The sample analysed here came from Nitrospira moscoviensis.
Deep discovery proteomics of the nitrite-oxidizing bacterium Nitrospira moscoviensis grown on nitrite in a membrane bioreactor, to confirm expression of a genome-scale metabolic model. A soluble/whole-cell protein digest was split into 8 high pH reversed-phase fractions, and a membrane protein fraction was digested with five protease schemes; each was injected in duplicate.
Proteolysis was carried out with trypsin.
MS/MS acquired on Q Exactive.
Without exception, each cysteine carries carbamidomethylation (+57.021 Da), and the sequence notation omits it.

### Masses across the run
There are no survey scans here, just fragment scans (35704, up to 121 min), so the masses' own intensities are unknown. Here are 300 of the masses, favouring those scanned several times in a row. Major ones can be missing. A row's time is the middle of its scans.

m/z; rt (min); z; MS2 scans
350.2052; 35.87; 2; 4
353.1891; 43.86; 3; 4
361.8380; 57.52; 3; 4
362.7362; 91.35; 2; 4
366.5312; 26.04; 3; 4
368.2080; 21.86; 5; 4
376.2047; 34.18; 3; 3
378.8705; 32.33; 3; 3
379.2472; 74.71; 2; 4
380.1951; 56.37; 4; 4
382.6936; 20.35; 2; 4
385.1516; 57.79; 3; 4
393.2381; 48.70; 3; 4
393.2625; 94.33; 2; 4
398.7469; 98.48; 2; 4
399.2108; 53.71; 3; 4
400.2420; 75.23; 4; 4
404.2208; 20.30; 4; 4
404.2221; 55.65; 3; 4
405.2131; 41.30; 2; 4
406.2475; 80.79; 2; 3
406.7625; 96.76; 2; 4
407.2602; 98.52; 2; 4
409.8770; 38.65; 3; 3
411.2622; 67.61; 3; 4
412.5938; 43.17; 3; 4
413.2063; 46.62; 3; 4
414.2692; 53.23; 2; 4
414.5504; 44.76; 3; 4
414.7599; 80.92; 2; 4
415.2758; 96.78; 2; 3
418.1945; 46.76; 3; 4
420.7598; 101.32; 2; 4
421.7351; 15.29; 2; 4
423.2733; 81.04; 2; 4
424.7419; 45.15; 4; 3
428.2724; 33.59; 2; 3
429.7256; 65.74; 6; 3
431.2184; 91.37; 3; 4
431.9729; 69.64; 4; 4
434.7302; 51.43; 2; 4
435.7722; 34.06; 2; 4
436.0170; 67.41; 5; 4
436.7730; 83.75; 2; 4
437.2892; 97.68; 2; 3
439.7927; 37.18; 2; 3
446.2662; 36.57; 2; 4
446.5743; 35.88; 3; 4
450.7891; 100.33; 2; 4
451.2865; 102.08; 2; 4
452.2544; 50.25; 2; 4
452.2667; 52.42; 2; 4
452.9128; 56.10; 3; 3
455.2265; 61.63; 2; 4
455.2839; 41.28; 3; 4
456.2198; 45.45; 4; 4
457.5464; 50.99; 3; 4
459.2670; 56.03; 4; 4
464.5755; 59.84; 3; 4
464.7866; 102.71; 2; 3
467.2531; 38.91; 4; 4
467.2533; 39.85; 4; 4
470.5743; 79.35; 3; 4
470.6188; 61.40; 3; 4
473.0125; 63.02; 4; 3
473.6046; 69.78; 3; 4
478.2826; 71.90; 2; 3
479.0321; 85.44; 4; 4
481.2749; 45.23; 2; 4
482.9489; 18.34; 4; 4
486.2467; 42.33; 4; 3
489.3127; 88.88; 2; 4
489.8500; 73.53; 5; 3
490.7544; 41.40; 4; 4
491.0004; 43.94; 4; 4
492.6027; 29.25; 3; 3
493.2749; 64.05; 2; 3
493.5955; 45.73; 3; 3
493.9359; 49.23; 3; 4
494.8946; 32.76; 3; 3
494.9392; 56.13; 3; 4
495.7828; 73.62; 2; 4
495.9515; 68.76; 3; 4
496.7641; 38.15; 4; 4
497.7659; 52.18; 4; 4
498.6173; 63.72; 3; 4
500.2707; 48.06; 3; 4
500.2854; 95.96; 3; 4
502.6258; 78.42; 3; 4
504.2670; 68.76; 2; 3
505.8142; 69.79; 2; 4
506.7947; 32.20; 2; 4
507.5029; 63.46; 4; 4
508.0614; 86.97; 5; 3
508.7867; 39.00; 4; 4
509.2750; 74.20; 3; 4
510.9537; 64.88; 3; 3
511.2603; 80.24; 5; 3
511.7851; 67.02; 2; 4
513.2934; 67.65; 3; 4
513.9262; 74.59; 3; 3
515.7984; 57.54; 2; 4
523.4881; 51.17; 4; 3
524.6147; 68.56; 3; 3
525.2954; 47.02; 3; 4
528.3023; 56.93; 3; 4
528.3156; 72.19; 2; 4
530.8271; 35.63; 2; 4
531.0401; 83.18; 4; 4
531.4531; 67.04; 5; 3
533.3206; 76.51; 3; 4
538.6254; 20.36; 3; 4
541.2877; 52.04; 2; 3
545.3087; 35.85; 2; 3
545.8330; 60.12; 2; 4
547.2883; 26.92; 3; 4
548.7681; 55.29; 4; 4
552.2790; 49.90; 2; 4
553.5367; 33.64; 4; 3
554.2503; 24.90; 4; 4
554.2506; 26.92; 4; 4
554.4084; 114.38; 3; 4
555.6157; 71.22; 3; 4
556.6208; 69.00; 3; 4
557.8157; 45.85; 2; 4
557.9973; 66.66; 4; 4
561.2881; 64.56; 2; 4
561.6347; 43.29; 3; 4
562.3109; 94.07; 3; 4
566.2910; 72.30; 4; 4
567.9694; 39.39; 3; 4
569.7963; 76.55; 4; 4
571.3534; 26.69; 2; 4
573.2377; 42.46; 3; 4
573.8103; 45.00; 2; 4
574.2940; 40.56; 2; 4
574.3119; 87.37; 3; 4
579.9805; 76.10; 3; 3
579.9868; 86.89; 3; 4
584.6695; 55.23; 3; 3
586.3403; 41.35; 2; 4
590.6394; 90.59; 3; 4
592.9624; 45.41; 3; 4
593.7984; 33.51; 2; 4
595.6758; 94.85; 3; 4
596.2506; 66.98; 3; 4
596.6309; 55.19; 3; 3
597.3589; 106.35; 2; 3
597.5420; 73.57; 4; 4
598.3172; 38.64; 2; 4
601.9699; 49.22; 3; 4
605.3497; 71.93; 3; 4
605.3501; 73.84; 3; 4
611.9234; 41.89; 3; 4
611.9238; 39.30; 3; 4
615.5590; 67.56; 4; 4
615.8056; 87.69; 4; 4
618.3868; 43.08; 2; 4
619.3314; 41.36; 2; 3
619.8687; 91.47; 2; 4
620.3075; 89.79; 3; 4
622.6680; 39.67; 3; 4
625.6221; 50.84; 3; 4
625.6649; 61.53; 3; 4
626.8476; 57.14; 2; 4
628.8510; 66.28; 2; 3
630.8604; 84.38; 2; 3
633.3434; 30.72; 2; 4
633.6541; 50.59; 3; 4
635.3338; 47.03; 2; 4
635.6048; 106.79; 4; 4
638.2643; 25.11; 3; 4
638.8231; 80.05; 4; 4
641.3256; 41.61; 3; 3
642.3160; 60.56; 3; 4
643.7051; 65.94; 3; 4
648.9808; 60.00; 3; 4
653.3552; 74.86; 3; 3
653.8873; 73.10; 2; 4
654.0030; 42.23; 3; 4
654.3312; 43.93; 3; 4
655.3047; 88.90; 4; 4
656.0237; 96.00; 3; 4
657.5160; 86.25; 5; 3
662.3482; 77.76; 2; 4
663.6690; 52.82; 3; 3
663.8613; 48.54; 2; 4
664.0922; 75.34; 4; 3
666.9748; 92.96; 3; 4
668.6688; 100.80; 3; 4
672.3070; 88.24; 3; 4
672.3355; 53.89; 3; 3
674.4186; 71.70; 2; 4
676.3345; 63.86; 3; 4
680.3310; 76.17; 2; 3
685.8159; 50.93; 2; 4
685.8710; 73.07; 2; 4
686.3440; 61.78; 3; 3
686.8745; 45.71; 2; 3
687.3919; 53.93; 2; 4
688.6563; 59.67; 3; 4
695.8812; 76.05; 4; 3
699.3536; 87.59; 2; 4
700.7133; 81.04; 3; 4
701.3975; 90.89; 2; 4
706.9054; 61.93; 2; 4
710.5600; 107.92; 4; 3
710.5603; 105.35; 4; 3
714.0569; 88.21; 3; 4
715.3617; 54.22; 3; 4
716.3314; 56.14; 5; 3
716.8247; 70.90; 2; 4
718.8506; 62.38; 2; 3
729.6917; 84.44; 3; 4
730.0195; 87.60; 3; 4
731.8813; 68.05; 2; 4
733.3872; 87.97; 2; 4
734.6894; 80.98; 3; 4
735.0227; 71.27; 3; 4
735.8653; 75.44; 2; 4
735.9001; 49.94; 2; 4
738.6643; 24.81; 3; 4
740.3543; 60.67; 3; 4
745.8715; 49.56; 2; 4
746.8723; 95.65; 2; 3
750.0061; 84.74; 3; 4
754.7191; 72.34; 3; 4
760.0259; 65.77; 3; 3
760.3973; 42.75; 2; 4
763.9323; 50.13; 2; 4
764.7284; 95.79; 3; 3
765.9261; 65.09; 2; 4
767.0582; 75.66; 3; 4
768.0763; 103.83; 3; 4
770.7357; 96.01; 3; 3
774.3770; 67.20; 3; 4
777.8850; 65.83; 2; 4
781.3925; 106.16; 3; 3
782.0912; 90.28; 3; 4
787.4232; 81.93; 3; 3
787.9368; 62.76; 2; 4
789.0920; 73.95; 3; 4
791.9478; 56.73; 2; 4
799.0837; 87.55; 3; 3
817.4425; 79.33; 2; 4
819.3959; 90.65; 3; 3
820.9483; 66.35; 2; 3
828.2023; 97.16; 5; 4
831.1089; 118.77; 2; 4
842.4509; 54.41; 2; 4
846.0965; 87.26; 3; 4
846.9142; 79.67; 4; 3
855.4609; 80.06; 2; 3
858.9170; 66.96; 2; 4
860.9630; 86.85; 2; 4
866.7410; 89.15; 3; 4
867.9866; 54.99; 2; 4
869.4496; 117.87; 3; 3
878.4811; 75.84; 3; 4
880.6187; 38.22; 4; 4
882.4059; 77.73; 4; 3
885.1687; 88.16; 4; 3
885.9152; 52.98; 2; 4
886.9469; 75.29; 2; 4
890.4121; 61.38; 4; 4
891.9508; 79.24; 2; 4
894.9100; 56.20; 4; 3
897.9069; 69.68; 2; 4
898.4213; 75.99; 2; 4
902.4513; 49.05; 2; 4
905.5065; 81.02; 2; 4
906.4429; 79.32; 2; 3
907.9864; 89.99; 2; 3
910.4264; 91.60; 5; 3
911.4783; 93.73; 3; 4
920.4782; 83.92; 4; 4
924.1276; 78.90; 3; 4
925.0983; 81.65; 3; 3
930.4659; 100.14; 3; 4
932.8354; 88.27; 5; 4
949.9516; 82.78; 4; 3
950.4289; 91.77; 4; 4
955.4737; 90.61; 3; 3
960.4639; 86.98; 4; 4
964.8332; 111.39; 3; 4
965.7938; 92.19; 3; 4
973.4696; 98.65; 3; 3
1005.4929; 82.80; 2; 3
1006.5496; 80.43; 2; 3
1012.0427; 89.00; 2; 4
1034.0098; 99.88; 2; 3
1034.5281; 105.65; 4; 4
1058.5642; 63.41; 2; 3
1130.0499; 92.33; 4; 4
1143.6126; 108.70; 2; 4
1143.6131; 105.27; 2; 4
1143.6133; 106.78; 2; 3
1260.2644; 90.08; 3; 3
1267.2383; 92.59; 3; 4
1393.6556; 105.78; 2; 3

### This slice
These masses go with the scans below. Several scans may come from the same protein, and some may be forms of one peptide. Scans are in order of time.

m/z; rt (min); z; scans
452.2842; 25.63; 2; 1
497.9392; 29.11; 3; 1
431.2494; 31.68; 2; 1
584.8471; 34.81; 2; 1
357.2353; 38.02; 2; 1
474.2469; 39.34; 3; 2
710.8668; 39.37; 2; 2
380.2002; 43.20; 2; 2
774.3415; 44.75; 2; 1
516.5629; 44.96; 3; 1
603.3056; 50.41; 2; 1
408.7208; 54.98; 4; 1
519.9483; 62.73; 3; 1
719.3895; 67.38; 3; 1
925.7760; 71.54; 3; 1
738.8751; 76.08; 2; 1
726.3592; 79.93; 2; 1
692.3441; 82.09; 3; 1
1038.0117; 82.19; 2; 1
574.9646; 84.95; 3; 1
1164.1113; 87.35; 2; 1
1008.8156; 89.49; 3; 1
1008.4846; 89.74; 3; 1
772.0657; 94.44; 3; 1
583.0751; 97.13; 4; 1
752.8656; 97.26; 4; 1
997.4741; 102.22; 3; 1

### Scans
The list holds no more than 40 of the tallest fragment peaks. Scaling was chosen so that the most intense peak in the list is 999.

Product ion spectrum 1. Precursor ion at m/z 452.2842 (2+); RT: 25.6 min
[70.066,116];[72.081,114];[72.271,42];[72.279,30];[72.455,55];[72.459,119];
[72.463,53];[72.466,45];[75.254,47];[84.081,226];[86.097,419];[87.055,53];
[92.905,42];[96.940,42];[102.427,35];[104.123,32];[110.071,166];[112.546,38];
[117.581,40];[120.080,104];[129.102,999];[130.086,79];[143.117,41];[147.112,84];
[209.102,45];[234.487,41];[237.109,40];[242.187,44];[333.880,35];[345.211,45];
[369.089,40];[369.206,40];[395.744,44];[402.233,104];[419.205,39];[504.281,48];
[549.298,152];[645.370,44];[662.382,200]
Putative IDs:
#1 LKIFGPTK (almost certain)
Protein: Phosphoribosylamine--glycine ligase (purD, A0A0K2GC88)
Annotated peaks:
  129.102 y1-18
  86.097 immonium L/I
  84.081 immonium K-17
  662.382 y6
  549.298 y5
  70.066 immonium P
  120.080 immonium F
  402.233 y4
  147.112 y1
  130.086 y1-17
  345.211 y3
  242.187 b2
  395.744 y7^2

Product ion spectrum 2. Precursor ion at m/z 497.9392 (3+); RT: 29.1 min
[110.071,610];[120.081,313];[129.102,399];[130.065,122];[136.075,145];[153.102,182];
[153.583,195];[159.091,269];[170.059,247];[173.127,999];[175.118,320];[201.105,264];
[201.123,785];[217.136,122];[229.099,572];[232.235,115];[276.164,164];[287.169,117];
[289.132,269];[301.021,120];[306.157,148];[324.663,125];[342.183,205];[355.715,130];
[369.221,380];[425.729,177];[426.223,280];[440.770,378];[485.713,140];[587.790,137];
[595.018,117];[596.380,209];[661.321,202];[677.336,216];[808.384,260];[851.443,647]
Putative IDs:
#1 TVVPMLPAQDHKR (highly likely)
Protein: Phosphoribosylamine--glycine ligase (purD, A0A0K2GC88)
Annotated peaks:
  173.127 a2
  201.123 b2
  851.443 y7
  110.071 immonium H
  175.118 y1
  426.223 y7^2
  677.336 internal PAQDHK
  342.183 y5^2

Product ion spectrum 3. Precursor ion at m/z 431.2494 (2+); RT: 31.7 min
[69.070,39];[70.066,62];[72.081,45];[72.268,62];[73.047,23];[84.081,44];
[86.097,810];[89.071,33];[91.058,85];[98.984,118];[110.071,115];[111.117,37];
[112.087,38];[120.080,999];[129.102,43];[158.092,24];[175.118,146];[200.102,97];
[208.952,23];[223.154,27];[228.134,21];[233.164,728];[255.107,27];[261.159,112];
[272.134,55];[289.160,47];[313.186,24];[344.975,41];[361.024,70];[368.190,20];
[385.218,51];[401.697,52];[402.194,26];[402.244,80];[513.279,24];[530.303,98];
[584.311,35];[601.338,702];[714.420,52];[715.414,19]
Putative IDs:
#1 FIAQLNR (almost certain)
Protein: Succinate dehydrogenase/fumarate reductase, Fe-S protein subunit (sdhB, A0A0K2GJ86)
Annotated peaks:
  120.080 immonium F
  86.097 immonium L/I
  233.164 a2
  601.338 y5
  175.118 y1
  261.159 b2
  530.303 y4
  200.102 internal AQ
  402.244 y3
  272.134 y2-17
  714.420 y6
  385.218 y3-17
  289.160 y2
  112.087 immonium R-17
  584.311 y5-17
  513.279 y4-17
  158.092 y1-17
  313.186 internal IAQ
  228.134 internal LN

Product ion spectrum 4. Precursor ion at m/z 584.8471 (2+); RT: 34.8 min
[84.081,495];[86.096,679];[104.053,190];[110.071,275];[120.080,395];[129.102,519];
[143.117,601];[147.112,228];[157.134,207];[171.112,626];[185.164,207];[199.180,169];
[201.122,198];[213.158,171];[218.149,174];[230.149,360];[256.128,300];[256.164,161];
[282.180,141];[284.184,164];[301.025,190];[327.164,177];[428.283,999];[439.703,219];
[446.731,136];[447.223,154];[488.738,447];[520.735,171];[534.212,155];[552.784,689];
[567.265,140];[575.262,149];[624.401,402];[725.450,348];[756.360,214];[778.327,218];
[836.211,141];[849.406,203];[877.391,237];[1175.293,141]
Putative IDs:
#1 VASSVTPVPLAK (almost certain)
Protein: Uncharacterized protein (NITMOv2_4221, A0A0K2GI29)
Annotated peaks:
  428.283 y4
  86.096 immonium L/I
  171.112 b2
  143.117 a2
  129.102 y1-18
  84.081 immonium K-17
  624.401 y6
  230.149 a3
  725.450 y7
  147.112 y1
  201.122 y2-17
  327.164 b4-18
  218.149 y2
  282.180 internal PLA

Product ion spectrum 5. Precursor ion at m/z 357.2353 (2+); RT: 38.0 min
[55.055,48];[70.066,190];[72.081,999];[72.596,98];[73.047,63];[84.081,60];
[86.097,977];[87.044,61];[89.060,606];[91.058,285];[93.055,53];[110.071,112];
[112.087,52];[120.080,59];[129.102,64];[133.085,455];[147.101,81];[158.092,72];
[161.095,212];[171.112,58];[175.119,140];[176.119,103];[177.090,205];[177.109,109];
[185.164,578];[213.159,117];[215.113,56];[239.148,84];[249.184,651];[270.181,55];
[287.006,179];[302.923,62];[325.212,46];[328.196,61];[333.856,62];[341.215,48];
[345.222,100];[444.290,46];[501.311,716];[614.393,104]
Putative IDs:
#1 VLGVLGR (almost certain)
Protein: Phosphoribosylamine--glycine ligase (purD, A0A0K2GC88)
Annotated peaks:
  72.081 immonium V
  86.097 immonium L/I
  501.311 y5
  185.164 a2
  175.119 y1
  213.159 b2
  614.393 y6
  345.222 y3
  158.092 y1-17
  328.196 y3-17
  171.112 internal LG
  215.113 y2-17
  270.181 b3
  112.087 immonium R-17
  444.290 y4

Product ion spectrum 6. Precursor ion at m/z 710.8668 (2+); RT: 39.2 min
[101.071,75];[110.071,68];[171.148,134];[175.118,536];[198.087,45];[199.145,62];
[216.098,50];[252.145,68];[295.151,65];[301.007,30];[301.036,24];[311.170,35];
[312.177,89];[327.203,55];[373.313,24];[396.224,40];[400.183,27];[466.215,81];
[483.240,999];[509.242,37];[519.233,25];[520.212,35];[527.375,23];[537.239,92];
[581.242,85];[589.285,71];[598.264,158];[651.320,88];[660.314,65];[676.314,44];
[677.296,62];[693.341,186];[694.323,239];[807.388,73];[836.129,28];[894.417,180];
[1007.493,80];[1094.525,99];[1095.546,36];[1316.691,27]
Putative IDs:
#1 VVQSISFAGGHYR (almost certain)
Protein: Phosphoribosylamine--glycine ligase (purD, A0A0K2GC88)
Annotated peaks:
  175.118 y1
  894.417 y8
  171.148 a2
  1094.525 y10
  1007.493 y9
  101.071 immonium Q
  807.388 y7
  589.285 y5
  110.071 immonium H
  660.314 y6
  199.145 b2
  327.203 b3
  396.224 b4-18

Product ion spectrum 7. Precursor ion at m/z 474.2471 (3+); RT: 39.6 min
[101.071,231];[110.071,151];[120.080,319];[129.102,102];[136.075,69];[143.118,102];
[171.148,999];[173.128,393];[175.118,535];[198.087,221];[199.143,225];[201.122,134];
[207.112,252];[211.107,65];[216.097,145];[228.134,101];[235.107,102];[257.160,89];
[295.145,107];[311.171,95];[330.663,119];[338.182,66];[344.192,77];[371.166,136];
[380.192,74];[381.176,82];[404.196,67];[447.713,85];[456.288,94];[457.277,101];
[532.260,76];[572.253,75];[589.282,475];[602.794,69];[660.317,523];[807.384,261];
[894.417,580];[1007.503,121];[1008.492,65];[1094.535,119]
The same neutral mass as scan 6, at another charge and at about the same time. Recurring here: that scan's b2, y1, y5, y6, y7, y8, y9 and y10.
Putative IDs:
#1 VVQSISFAGGHYR (almost certain)
Protein: Phosphoribosylamine--glycine ligase (purD, A0A0K2GC88)
Annotated peaks:
  171.148 a2
  894.417 y8
  175.118 y1
  660.317 y6
  589.282 y5
  173.128 internal SI-28
  120.080 immonium F
  807.384 y7
  207.112 internal SF-28
  101.071 immonium Q
  199.143 b2
  198.087 internal QS-18
  110.071 immonium H
  216.097 internal QS
  201.122 internal SI
  1007.503 y9
  1094.535 y10
  330.663 y6^2
  295.145 y5^2
  235.107 internal SF
  228.134 internal VQ
  447.713 y8^2
  532.260 y4
  572.253 y5-17
  136.075 immonium Y
  602.794 y11-18^2
  404.196 y7^2
  338.182 y2

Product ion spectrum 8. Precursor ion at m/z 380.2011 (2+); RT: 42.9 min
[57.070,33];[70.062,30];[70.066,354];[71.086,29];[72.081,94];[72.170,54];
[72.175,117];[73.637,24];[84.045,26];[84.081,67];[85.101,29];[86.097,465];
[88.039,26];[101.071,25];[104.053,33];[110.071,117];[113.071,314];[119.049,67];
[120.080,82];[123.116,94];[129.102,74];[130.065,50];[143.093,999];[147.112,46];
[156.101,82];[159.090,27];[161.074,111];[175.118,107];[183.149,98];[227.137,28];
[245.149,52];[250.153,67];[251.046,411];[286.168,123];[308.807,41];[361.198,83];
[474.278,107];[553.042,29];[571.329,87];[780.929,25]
Putative IDs: not identified

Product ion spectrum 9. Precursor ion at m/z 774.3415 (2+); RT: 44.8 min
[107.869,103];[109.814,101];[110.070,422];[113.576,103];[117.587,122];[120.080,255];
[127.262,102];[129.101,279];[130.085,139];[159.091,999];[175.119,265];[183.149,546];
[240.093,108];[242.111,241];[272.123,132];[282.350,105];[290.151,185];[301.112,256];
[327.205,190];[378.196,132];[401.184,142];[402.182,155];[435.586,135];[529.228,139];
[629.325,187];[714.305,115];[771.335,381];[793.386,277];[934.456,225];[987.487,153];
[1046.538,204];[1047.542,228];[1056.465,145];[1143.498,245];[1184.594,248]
Putative IDs:
#1 FAWSGDLGGQGHCR (highly likely)
Protein: Phosphodiesterase/alkaline phosphatase D (NITMOv2_0926, A0A0K2G8U6)
Annotated peaks:
  159.091 immonium W
  110.070 immonium H
  771.335 y7
  175.119 y1
  120.080 immonium F
  1143.498 y11
  1056.465 y10
  529.228 y4
  714.305 y6

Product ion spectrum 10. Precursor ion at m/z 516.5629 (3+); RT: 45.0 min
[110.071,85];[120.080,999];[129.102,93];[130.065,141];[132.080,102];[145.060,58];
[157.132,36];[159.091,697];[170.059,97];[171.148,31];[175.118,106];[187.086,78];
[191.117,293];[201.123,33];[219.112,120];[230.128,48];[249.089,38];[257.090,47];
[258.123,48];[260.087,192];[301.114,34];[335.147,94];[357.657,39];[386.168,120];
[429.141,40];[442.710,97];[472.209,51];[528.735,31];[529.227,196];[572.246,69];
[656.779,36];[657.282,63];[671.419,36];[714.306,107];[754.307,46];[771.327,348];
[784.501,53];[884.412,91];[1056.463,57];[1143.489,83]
Same neutral mass as scan 9, at another charge and at about the same time. The peaks in common include scan 9's y1, y4, y6, y7, y10 and y11.
Putative IDs:
#1 FAWSGDLGGQGHCR (almost certain)
Protein: Phosphodiesterase/alkaline phosphatase D (NITMOv2_0926, A0A0K2G8U6)
Annotated peaks:
  120.080 immonium F
  159.091 immonium W
  771.327 y7
  191.117 a2
  529.227 y4
  260.087 internal SGD
  219.112 b2
  386.168 y7^2
  714.306 y6
  175.118 y1
  442.710 y8^2
  335.147 y2
  884.412 y8
  110.071 immonium H
  1143.489 y11
  572.246 y11^2
  657.282 y5
  145.060 internal SG
  1056.463 y10
  472.209 y3
  230.128 internal AW-28
  258.123 internal AW
  754.307 y7-17
  357.657 y6^2
  656.779 y12-17^2
  528.735 y10^2

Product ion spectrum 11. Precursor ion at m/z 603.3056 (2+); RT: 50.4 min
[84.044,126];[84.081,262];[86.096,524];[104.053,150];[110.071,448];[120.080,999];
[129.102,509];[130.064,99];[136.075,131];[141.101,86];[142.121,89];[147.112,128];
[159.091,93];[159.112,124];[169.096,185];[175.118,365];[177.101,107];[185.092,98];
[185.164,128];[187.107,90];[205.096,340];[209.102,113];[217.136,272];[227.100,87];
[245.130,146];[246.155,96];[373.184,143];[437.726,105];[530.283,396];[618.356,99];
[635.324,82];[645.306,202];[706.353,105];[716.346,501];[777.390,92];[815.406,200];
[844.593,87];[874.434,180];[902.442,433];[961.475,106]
Putative IDs:
#1 FGVSVADFHAR (almost certain)
Protein: Malto-oligosyltrehalose synthase (NITMOv2_3876, A0A0K2GH20)
Annotated peaks:
  120.080 immonium F
  716.346 y6
  110.071 immonium H
  902.442 y8
  530.283 y4
  175.118 y1
  205.096 b2
  645.306 y5
  815.406 y7
  169.096 internal VS-18
  373.184 b4-18
  159.112 internal VS-28
  209.102 internal HA
  177.101 a2
  246.155 y2
  187.107 internal VS

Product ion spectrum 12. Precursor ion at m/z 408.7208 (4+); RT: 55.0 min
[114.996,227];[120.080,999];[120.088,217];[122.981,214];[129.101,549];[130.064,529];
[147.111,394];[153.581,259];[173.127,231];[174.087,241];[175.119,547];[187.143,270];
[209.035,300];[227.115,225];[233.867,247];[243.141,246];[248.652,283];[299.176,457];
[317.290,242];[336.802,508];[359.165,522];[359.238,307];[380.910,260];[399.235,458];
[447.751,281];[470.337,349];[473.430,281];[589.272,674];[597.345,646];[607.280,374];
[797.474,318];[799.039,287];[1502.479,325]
Putative IDs:
#1 SRDFTLNSLTHAIR picked at isotope +1 (almost certain)
Protein: Malto-oligosyltrehalose synthase (NITMOv2_3876, A0A0K2GH20)
Annotated peaks:
  120.080 immonium F
  589.272 b5-18
  597.345 y5
  175.119 y1
  359.165 b3
  399.235 y7^2
  299.176 y5^2
  607.280 b5
  359.238 y3
  248.652 y4^2
  227.115 b2-17

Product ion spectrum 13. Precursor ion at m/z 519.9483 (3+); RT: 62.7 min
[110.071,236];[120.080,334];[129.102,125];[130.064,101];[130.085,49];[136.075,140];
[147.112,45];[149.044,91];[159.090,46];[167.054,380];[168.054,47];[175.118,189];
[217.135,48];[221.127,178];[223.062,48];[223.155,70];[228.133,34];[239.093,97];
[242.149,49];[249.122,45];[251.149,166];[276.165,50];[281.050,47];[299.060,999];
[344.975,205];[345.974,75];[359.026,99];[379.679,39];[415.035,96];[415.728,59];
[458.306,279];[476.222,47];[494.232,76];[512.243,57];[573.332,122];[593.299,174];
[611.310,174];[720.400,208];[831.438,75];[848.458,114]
Putative IDs:
#1 HLSSSVVQFDGLIR (almost certain)
Protein: KilA-N, DNA-binding domain protein (NITMOv2_1501, A0A0K2GBH4)
Annotated peaks:
  120.080 immonium F
  458.306 y4
  110.071 immonium H
  720.400 y6
  175.118 y1
  593.299 b6-18
  611.310 b6
  251.149 b2
  573.332 y5
  848.458 y7
  494.232 b5-18
  831.438 y7-17
  223.155 a2
  415.728 y7-18^2
  512.243 b5
  228.133 internal VQ

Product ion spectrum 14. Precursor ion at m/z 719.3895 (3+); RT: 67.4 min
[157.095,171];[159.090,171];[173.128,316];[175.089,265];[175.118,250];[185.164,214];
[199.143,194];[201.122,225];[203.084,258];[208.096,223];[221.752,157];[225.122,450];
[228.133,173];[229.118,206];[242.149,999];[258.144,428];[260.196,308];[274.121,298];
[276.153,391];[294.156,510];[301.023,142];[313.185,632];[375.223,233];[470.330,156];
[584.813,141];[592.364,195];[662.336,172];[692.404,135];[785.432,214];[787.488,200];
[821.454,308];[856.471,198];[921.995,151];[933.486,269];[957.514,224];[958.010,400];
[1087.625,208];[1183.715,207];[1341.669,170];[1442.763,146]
Putative IDs:
#1 LQAMAAGEAEPRPLFVVVEK picked at isotope +1 (highly likely)
Protein: Malto-oligosyltrehalose synthase (NITMOv2_3876, A0A0K2GH20)
Annotated peaks:
  242.149 b2
  313.185 b3
  225.122 b2-17
  258.144 y2-18
  958.010 y18^2+i
  276.153 y2
  274.121 internal AMA
  175.089 internal AM-28
  203.084 internal AM
  375.223 y3
  201.122 internal VE-28
  957.514 y18^2
  785.432 y14^2
  1183.715 y10
  229.118 internal VE
  856.471 y16^2
  592.364 y10^2
  199.143 internal VV
  921.995 y17^2
  692.404 y12^2

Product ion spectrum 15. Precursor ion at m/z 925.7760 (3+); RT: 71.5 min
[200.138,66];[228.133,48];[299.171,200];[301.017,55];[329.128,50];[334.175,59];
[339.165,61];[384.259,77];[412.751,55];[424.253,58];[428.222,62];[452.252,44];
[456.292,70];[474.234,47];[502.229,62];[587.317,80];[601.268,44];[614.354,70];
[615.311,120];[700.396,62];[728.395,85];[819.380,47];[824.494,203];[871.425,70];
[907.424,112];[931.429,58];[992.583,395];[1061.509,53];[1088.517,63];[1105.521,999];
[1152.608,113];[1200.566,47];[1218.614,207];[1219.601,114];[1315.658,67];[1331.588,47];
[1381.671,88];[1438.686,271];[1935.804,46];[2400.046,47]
Putative IDs:
#1 RVGDGDTGLNTGGMGAYCPAPLGTPALR picked at isotope +1 (more likely than not)
#2 RVGDGDTGLN(deam)TGGMGAYCPAPLGTPALR (less likely)
The 1 Da shift has two readings: isotope or deamidation.
Protein: Phosphoribosylamine--glycine ligase (purD, A0A0K2GC88)
Annotated peaks, assuming the first:
  992.583 y10
  824.494 y8
  299.171 y6-17^2
  1152.608 y11
  871.425 b9
  456.292 y4
  614.354 y6
  1315.658 y12
  428.222 b4
  412.751 y8^2
  329.128 internal CPA
  1331.588 b14
  1200.566 b13

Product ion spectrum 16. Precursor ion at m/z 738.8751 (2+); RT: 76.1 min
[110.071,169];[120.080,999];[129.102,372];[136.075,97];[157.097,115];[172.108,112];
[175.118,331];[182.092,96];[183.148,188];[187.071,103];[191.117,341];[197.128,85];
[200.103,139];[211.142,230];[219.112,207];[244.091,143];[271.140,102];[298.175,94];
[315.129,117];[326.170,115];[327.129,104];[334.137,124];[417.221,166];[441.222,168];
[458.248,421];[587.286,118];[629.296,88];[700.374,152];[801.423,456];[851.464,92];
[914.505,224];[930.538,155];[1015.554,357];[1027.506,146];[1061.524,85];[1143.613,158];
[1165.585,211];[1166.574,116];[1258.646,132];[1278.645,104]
Putative IDs:
#1 FADGATITIEPWR (almost certain)
Protein: Succinate dehydrogenase/fumarate reductase, Fe-S protein subunit (sdhB, A0A0K2GJ86)
Annotated peaks:
  120.080 immonium F
  801.423 y6
  458.248 y3
  1015.554 y8
  191.117 a2
  175.118 y1
  914.505 y7
  219.112 b2
  441.222 y3-17
  1143.613 y10
  700.374 y5
  244.091 internal ADG
  1258.646 y11
  334.137 b3
  587.286 y4
  315.129 internal ADGA
  187.071 internal AD

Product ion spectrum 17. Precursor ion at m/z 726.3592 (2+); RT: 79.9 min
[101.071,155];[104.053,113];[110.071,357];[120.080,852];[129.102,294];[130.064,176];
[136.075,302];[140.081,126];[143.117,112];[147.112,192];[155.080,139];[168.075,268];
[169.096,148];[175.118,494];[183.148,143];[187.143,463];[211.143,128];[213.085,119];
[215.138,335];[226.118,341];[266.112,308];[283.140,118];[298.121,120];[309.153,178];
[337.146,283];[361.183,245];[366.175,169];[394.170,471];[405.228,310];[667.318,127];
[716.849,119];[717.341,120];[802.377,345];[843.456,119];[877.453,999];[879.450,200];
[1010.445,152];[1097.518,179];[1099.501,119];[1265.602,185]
Putative IDs:
#1 QGPAGYPIFDVMR picked at isotope +1 (more likely than not)
Protein: Phosphodiesterase/alkaline phosphatase D (NITMOv2_0926, A0A0K2G8U6), if the peptide is right
Annotated peaks:
  877.453 y7
  120.080 immonium F
  175.118 y1
  394.170 b5-17
  226.118 internal GPA
  405.228 y3
  266.112 b3-17
  136.075 immonium Y
  337.146 b4-17
  168.075 b2-18
  101.071 a1
  169.096 internal PA
  183.148 internal PI-28
  155.080 internal GP
  211.143 internal PI
  667.318 y5
  717.341 p-17^2
  716.849 p-18^2
  283.140 b3
  104.053 immonium M

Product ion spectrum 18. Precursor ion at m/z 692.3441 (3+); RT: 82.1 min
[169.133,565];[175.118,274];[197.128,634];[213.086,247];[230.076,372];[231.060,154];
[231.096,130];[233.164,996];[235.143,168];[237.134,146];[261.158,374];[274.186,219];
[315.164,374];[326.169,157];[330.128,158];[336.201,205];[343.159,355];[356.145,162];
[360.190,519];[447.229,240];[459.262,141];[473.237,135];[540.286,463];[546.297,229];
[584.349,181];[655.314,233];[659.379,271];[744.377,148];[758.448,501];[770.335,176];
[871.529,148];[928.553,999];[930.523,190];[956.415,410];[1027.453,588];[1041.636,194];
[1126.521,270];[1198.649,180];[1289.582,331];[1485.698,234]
Putative IDs:
#1 FLETVPVYVAWDDHEVR (almost certain)
Protein: Phosphodiesterase/alkaline phosphatase D (NITMOv2_0926, A0A0K2G8U6)
Annotated peaks:
  233.164 a2
  1027.453 y8
  360.190 internal PVY
  540.286 y4
  956.415 y7
  261.158 b2
  1289.582 y10
  175.118 y1
  1126.521 y9
  1485.698 y12
  655.314 y5
  274.186 y2
  770.335 y6
  473.237 b4-18

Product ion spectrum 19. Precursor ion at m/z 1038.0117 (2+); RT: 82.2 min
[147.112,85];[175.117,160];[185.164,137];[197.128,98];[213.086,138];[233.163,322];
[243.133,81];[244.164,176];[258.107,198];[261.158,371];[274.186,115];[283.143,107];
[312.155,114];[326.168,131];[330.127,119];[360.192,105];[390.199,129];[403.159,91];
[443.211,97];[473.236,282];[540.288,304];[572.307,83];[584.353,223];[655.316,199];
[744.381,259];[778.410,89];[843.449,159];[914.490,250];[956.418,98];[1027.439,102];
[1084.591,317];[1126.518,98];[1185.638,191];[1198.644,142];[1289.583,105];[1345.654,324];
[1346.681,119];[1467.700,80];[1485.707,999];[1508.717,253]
Same neutral mass as scan 18, at another charge and at about the same time. Recurring here: scan 18's y2, y4, y5, y7, y8, y9, y10 and y12.
Putative IDs:
#1 FLETVPVYVAWDDHEVR (almost certain)
Protein: Phosphodiesterase/alkaline phosphatase D (NITMOv2_0926, A0A0K2G8U6)
Annotated peaks:
  1485.707 y12
  261.158 b2
  233.163 a2
  540.288 y4
  473.236 b4-18
  655.316 y5
  175.117 y1
  390.199 b3
  274.186 y2
  360.192 internal PVY
  1289.583 y10
  1027.439 y8
  956.418 y7
  1126.518 y9
  197.128 internal VP
  572.307 b5-18
  243.133 internal LE
  1467.700 y12-18

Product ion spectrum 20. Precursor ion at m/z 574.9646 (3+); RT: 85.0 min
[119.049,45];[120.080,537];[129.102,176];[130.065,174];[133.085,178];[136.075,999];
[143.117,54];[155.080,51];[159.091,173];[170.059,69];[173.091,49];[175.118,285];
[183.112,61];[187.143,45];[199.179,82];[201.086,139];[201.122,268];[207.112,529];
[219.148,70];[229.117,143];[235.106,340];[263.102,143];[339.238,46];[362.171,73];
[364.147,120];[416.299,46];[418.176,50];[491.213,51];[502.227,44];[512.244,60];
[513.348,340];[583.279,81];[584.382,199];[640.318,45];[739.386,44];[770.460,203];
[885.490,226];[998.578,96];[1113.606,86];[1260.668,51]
Putative IDs:
#1 YAEVFDIDWAPLKR (almost certain)
Protein: Malto-oligosyltrehalose synthase (NITMOv2_3876, A0A0K2GH20)
Annotated peaks:
  136.075 immonium Y
  120.080 immonium F
  207.112 a2
  235.106 b2
  513.348 y4
  175.118 y1
  201.122 internal EV-28
  885.490 y7
  770.460 y6
  584.382 y5
  159.091 immonium W
  263.102 internal FD
  229.117 internal EV
  201.086 internal AE
  364.147 b3
  998.578 y8
  1113.606 y9
  362.171 internal VFD
  491.213 internal EVFD
  1260.668 y10
  173.091 internal AE-28
  339.238 internal PLK
  416.299 y3

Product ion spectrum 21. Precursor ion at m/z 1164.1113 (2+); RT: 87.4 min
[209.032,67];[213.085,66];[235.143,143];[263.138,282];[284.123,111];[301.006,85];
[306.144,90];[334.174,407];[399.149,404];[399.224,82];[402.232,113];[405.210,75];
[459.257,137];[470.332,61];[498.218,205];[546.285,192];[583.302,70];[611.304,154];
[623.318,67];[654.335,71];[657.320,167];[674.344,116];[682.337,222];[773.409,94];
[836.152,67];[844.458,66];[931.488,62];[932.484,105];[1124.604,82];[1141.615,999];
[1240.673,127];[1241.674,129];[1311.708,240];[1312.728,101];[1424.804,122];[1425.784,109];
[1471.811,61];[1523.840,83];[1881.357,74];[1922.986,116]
Putative IDs:
#1 VYAAPDADVLAVPLSAVQSGPTGK picked at isotope +1 (almost certain)
Protein: Putative Cation efflux system protein CzcB (NITMOv2_3909, A0A0K2GH59)
Annotated peaks:
  1141.615 y12
  334.174 b3
  399.149 internal PDAD
  263.138 b2
  1311.708 y14
  498.218 internal PDADV
  546.285 y6
  657.320 y7-17
  611.304 internal PDADVL
  235.143 a2
  459.257 y5
  1241.674 y13+i
  1240.673 y13
  1424.804 y15
  674.344 y7
  402.232 y4
  284.123 internal APD
  932.484 y10+i
  773.409 y8
  306.144 internal YAA
  399.224 internal ADVL
  405.210 b4
  213.085 internal PD
  931.488 y10

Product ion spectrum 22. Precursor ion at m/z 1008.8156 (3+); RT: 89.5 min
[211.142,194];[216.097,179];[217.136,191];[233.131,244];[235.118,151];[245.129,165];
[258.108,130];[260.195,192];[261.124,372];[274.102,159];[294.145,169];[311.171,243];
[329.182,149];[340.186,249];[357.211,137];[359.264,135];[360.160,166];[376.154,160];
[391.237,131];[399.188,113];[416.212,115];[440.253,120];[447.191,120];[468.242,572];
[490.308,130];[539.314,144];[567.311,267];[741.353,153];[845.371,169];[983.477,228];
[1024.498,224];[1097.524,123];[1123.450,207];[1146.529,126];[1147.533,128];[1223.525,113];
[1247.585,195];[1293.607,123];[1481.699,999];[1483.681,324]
Putative IDs:
#1 QSLSEQM(ox)GVPLEQVPHNYGEYFDVLK picked at isotope +1 (highly likely)
Protein: Uncharacterized protein (NITMOv2_4221, A0A0K2GI29)
Annotated peaks:
  1481.699 y12
  468.242 internal PLEQ
  567.311 internal PLEQV
  340.186 internal PLE
  311.171 b3-18
  1024.498 y17^2
  1247.585 y10
  260.195 y2
  216.097 b2
  741.353 y12^2
  329.182 b3
  359.264 y3
  416.212 b4
  399.188 b4-17

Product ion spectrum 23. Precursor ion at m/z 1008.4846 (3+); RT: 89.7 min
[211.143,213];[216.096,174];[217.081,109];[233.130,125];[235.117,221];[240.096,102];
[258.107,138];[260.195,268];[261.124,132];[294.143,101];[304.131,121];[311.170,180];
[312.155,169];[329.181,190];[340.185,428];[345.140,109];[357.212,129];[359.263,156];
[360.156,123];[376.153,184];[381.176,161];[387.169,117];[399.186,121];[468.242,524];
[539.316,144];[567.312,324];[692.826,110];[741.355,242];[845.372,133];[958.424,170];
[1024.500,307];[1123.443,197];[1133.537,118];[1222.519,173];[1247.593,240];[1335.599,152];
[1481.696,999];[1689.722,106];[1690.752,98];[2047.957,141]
Putative IDs:
#1 QSLSEQM(ox)GVPLEQVPHNYGEYFDVLK (highly likely)
Protein: Uncharacterized protein (NITMOv2_4221, A0A0K2GI29)
Annotated peaks:
  1481.696 y12
  468.242 internal PLEQ
  340.185 internal PLE
  567.312 internal PLEQV
  1024.500 y17^2
  260.195 y2
  741.355 y12^2
  1247.593 y10
  235.117 internal PH
  211.143 internal PL
  329.181 b3
  311.170 b3-18
  216.096 b2
  958.424 b9-18
  312.155 b3-17
  359.263 y3
  258.107 internal EQ
  304.131 internal M(ox)GV
  399.186 b4-17
  1133.537 y9
  692.826 y11^2
  217.081 internal SE
  345.140 internal SEQ
  240.096 internal EQ-18

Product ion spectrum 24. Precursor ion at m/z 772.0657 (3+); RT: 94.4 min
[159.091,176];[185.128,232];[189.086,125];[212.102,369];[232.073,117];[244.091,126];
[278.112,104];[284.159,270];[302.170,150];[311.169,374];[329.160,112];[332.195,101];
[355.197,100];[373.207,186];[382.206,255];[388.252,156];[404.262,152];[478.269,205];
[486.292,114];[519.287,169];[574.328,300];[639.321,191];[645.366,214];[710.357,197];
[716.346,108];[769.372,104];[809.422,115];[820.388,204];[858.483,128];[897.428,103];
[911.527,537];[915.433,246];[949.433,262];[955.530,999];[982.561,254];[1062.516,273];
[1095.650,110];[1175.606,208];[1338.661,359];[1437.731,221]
Putative IDs:
#1 TSLALDDAQICAVPNVAWAAVK picked at isotope +1 (almost certain)
Protein: Uncharacterized protein (NITMOv2_4221, A0A0K2GI29)
Annotated peaks:
  955.530 y9
  311.169 internal VPN
  212.102 internal PN
  574.328 y5
  284.159 b3-18
  382.206 internal AVPN
  915.433 b9
  185.128 internal LA
  1437.731 b14-18
  645.366 y6
  478.269 y9^2
  639.321 internal PNVAWA
  373.207 b4
  159.091 immonium W
  519.287 y10-17^2
  388.252 y4
  302.170 b3
  858.483 y8
  189.086 b2
  232.073 internal CA
  486.292 b5
  329.160 internal AWA
  716.346 b7
  769.372 b8-18
  897.428 b9-18
  355.197 b4-18

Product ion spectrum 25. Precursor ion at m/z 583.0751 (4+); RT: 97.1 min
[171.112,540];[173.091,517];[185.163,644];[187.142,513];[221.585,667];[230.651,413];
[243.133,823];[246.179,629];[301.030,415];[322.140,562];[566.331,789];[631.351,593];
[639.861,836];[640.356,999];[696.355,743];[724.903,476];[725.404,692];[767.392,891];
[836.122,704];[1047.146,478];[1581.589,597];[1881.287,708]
Putative IDs:
#1 KGDLLALLHSTELGLAESAYVK picked at isotope +1 (about even)
Protein: Putative Cation efflux system protein CzcB (NITMOv2_3909, A0A0K2GH59), if the peptide is right
Annotated peaks:
  767.392 y7
  639.861 b12^2
  566.331 b11-18^2
  696.355 y6
  725.404 b14^2+i
  246.179 y2
  631.351 b12-17^2
  322.140 internal SAY
  724.903 b14^2

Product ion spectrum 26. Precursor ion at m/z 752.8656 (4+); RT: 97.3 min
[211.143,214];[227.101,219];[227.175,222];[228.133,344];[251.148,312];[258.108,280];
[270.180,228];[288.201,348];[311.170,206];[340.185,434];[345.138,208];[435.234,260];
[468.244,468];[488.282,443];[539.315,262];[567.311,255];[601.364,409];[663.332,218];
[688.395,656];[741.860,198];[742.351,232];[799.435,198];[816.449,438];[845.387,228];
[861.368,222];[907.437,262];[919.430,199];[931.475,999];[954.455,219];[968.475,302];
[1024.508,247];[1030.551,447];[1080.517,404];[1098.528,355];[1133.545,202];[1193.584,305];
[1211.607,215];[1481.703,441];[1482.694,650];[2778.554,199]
Putative IDs:
#1 QSLSEQMGVPLEQVPHNYGEYFDVLK picked at isotope +1 (about even)
Protein: Uncharacterized protein (NITMOv2_4221, A0A0K2GI29), if the peptide is right
Annotated peaks:
  931.475 y24^3
  1482.694 y12+i
  1481.703 y12
  1024.508 y17^2
  861.368 b8
  311.170 b3-18
  1133.545 y9
  919.430 y15^2

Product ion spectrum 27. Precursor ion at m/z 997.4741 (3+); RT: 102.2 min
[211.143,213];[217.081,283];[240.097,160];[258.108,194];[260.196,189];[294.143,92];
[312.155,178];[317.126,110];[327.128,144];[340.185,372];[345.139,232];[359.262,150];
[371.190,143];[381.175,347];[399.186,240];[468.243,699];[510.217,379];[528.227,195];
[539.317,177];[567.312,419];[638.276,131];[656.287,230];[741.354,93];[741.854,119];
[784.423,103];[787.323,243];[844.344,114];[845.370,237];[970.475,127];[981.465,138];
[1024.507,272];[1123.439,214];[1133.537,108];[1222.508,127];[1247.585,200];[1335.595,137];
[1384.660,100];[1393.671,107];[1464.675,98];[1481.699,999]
Relative to scan 23, the neutral mass is about 33.03 Da lighter. Recurring here: that scan's y2, y3, y9, y10, y12, y12^2 and y17^2.
Putative IDs:
#1 (pyro)-QSLSEQMGVPLEQVPHNYGEYFDVLK (almost certain)
Protein: Uncharacterized protein (NITMOv2_4221, A0A0K2GI29)
Annotated peaks:
  1481.699 y12
  468.243 internal PLEQ
  567.312 internal PLEQV
  510.217 b5-18
  340.185 internal PLE
  381.175 b4-18
  217.081 internal SE
  1024.507 y17^2
  787.323 b7
  399.186 b4
  345.139 internal SEQ
  656.287 b6
  211.143 internal PL
  1247.585 y10
  528.227 b5
  258.108 internal EQ
  260.196 y2
  312.155 b3
  240.097 internal EQ-18
  359.262 y3
  327.128 internal SEQ-18
  371.190 a4
  638.276 b6-18
  970.475 y8
  741.854 y12^2+i
  844.344 b8
  317.126 internal QMG
  1133.537 y9
  784.423 y6
  1384.660 y11
  1464.675 y12-17
  741.354 y12^2
  294.143 b3-18

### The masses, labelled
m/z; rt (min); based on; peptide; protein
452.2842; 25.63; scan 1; LKIFGPTK; purD
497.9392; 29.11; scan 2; TVVPMLPAQDHKR; purD
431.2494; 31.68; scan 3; FIAQLNR; sdhB
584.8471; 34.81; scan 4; VASSVTPVPLAK; Uncharacterized protein (A0A0K2GI29)
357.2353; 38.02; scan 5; VLGVLGR; purD
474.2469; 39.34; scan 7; VVQSISFAGGHYR; purD
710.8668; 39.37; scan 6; VVQSISFAGGHYR; purD
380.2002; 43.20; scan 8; unlabelled; -
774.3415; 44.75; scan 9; FAWSGDLGGQGHCR; Phosphodiesterase/alkaline phosphatase D (A0A0K2G8U6)
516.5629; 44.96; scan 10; FAWSGDLGGQGHCR; Phosphodiesterase/alkaline phosphatase D (A0A0K2G8U6)
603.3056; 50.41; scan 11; FGVSVADFHAR; Malto-oligosyltrehalose synthase (A0A0K2GH20)
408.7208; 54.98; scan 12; SRDFTLNSLTHAIR picked at isotope +1; Malto-oligosyltrehalose synthase (A0A0K2GH20)
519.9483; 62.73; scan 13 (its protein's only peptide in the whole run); HLSSSVVQFDGLIR; KilA-N, DNA-binding domain protein (A0A0K2GBH4) (rests on one peptide)
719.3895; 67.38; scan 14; LQAMAAGEAEPRPLFVVVEK picked at isotope +1; Malto-oligosyltrehalose synthase (A0A0K2GH20)
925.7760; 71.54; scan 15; RVGDGDTGLNTGGMGAYCPAPLGTPALR picked at isotope +1 (uncertain); purD
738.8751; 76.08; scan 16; FADGATITIEPWR; sdhB
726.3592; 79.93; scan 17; QGPAGYPIFDVMR picked at isotope +1 (uncertain); Phosphodiesterase/alkaline phosphatase D (A0A0K2G8U6), if the peptide is right
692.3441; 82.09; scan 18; FLETVPVYVAWDDHEVR; Phosphodiesterase/alkaline phosphatase D (A0A0K2G8U6)
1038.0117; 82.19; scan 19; FLETVPVYVAWDDHEVR; Phosphodiesterase/alkaline phosphatase D (A0A0K2G8U6)
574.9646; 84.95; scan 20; YAEVFDIDWAPLKR; Malto-oligosyltrehalose synthase (A0A0K2GH20)
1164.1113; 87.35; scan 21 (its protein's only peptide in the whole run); VYAAPDADVLAVPLSAVQSGPTGK picked at isotope +1; Putative Cation efflux system protein CzcB (A0A0K2GH59) (rests on one peptide)
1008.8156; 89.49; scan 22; QSLSEQM(ox)GVPLEQVPHNYGEYFDVLK picked at isotope +1; Uncharacterized protein (A0A0K2GI29)
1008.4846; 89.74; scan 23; QSLSEQM(ox)GVPLEQVPHNYGEYFDVLK; Uncharacterized protein (A0A0K2GI29)
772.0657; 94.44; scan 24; TSLALDDAQICAVPNVAWAAVK picked at isotope +1; Uncharacterized protein (A0A0K2GI29)
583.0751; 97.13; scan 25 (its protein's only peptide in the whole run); KGDLLALLHSTELGLAESAYVK picked at isotope +1 (uncertain); Putative Cation efflux system protein CzcB (A0A0K2GH59), if the peptide is right (rests on one peptide)
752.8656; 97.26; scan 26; QSLSEQMGVPLEQVPHNYGEYFDVLK picked at isotope +1 (uncertain); Uncharacterized protein (A0A0K2GI29), if the peptide is right
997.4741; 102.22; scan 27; (pyro)-QSLSEQMGVPLEQVPHNYGEYFDVLK; Uncharacterized protein (A0A0K2GI29)

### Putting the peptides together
- Scans 1, 2, 5, 6, 7 and 15: 5 peptides of Phosphoribosylamine--glycine ligase (purD, A0A0K2GC88). These scans cover residues 87-94, 203-242, 380-386 and 400-412 of its 424 residues.
- Scans 3 and 16: 2 peptides of Succinate dehydrogenase/fumarate reductase, Fe-S protein subunit (sdhB, A0A0K2GJ86). These scans cover residues 91-103 and 232-238 of its 262 residues.
- Scans 4, 22, 23, 24 and 27: 3 peptides of Uncharacterized protein (NITMOv2_4221, A0A0K2GI29). These scans cover residues 40-61, 107-132 and 156-167 of its 181 residues. Scan 26 may belong here too.
- Scans 9, 10, 18 and 19: 2 peptides of Phosphodiesterase/alkaline phosphatase D (NITMOv2_0926, A0A0K2G8U6). These scans cover residues 162-175 and 243-259 of its 491 residues. Scan 17 may belong here too.
- Scans 11, 12, 14 and 20: 4 peptides of Malto-oligosyltrehalose synthase (NITMOv2_3876, A0A0K2GH20). These scans cover residues 121-134, 357-376, 466-479 and 591-601 of its 964 residues.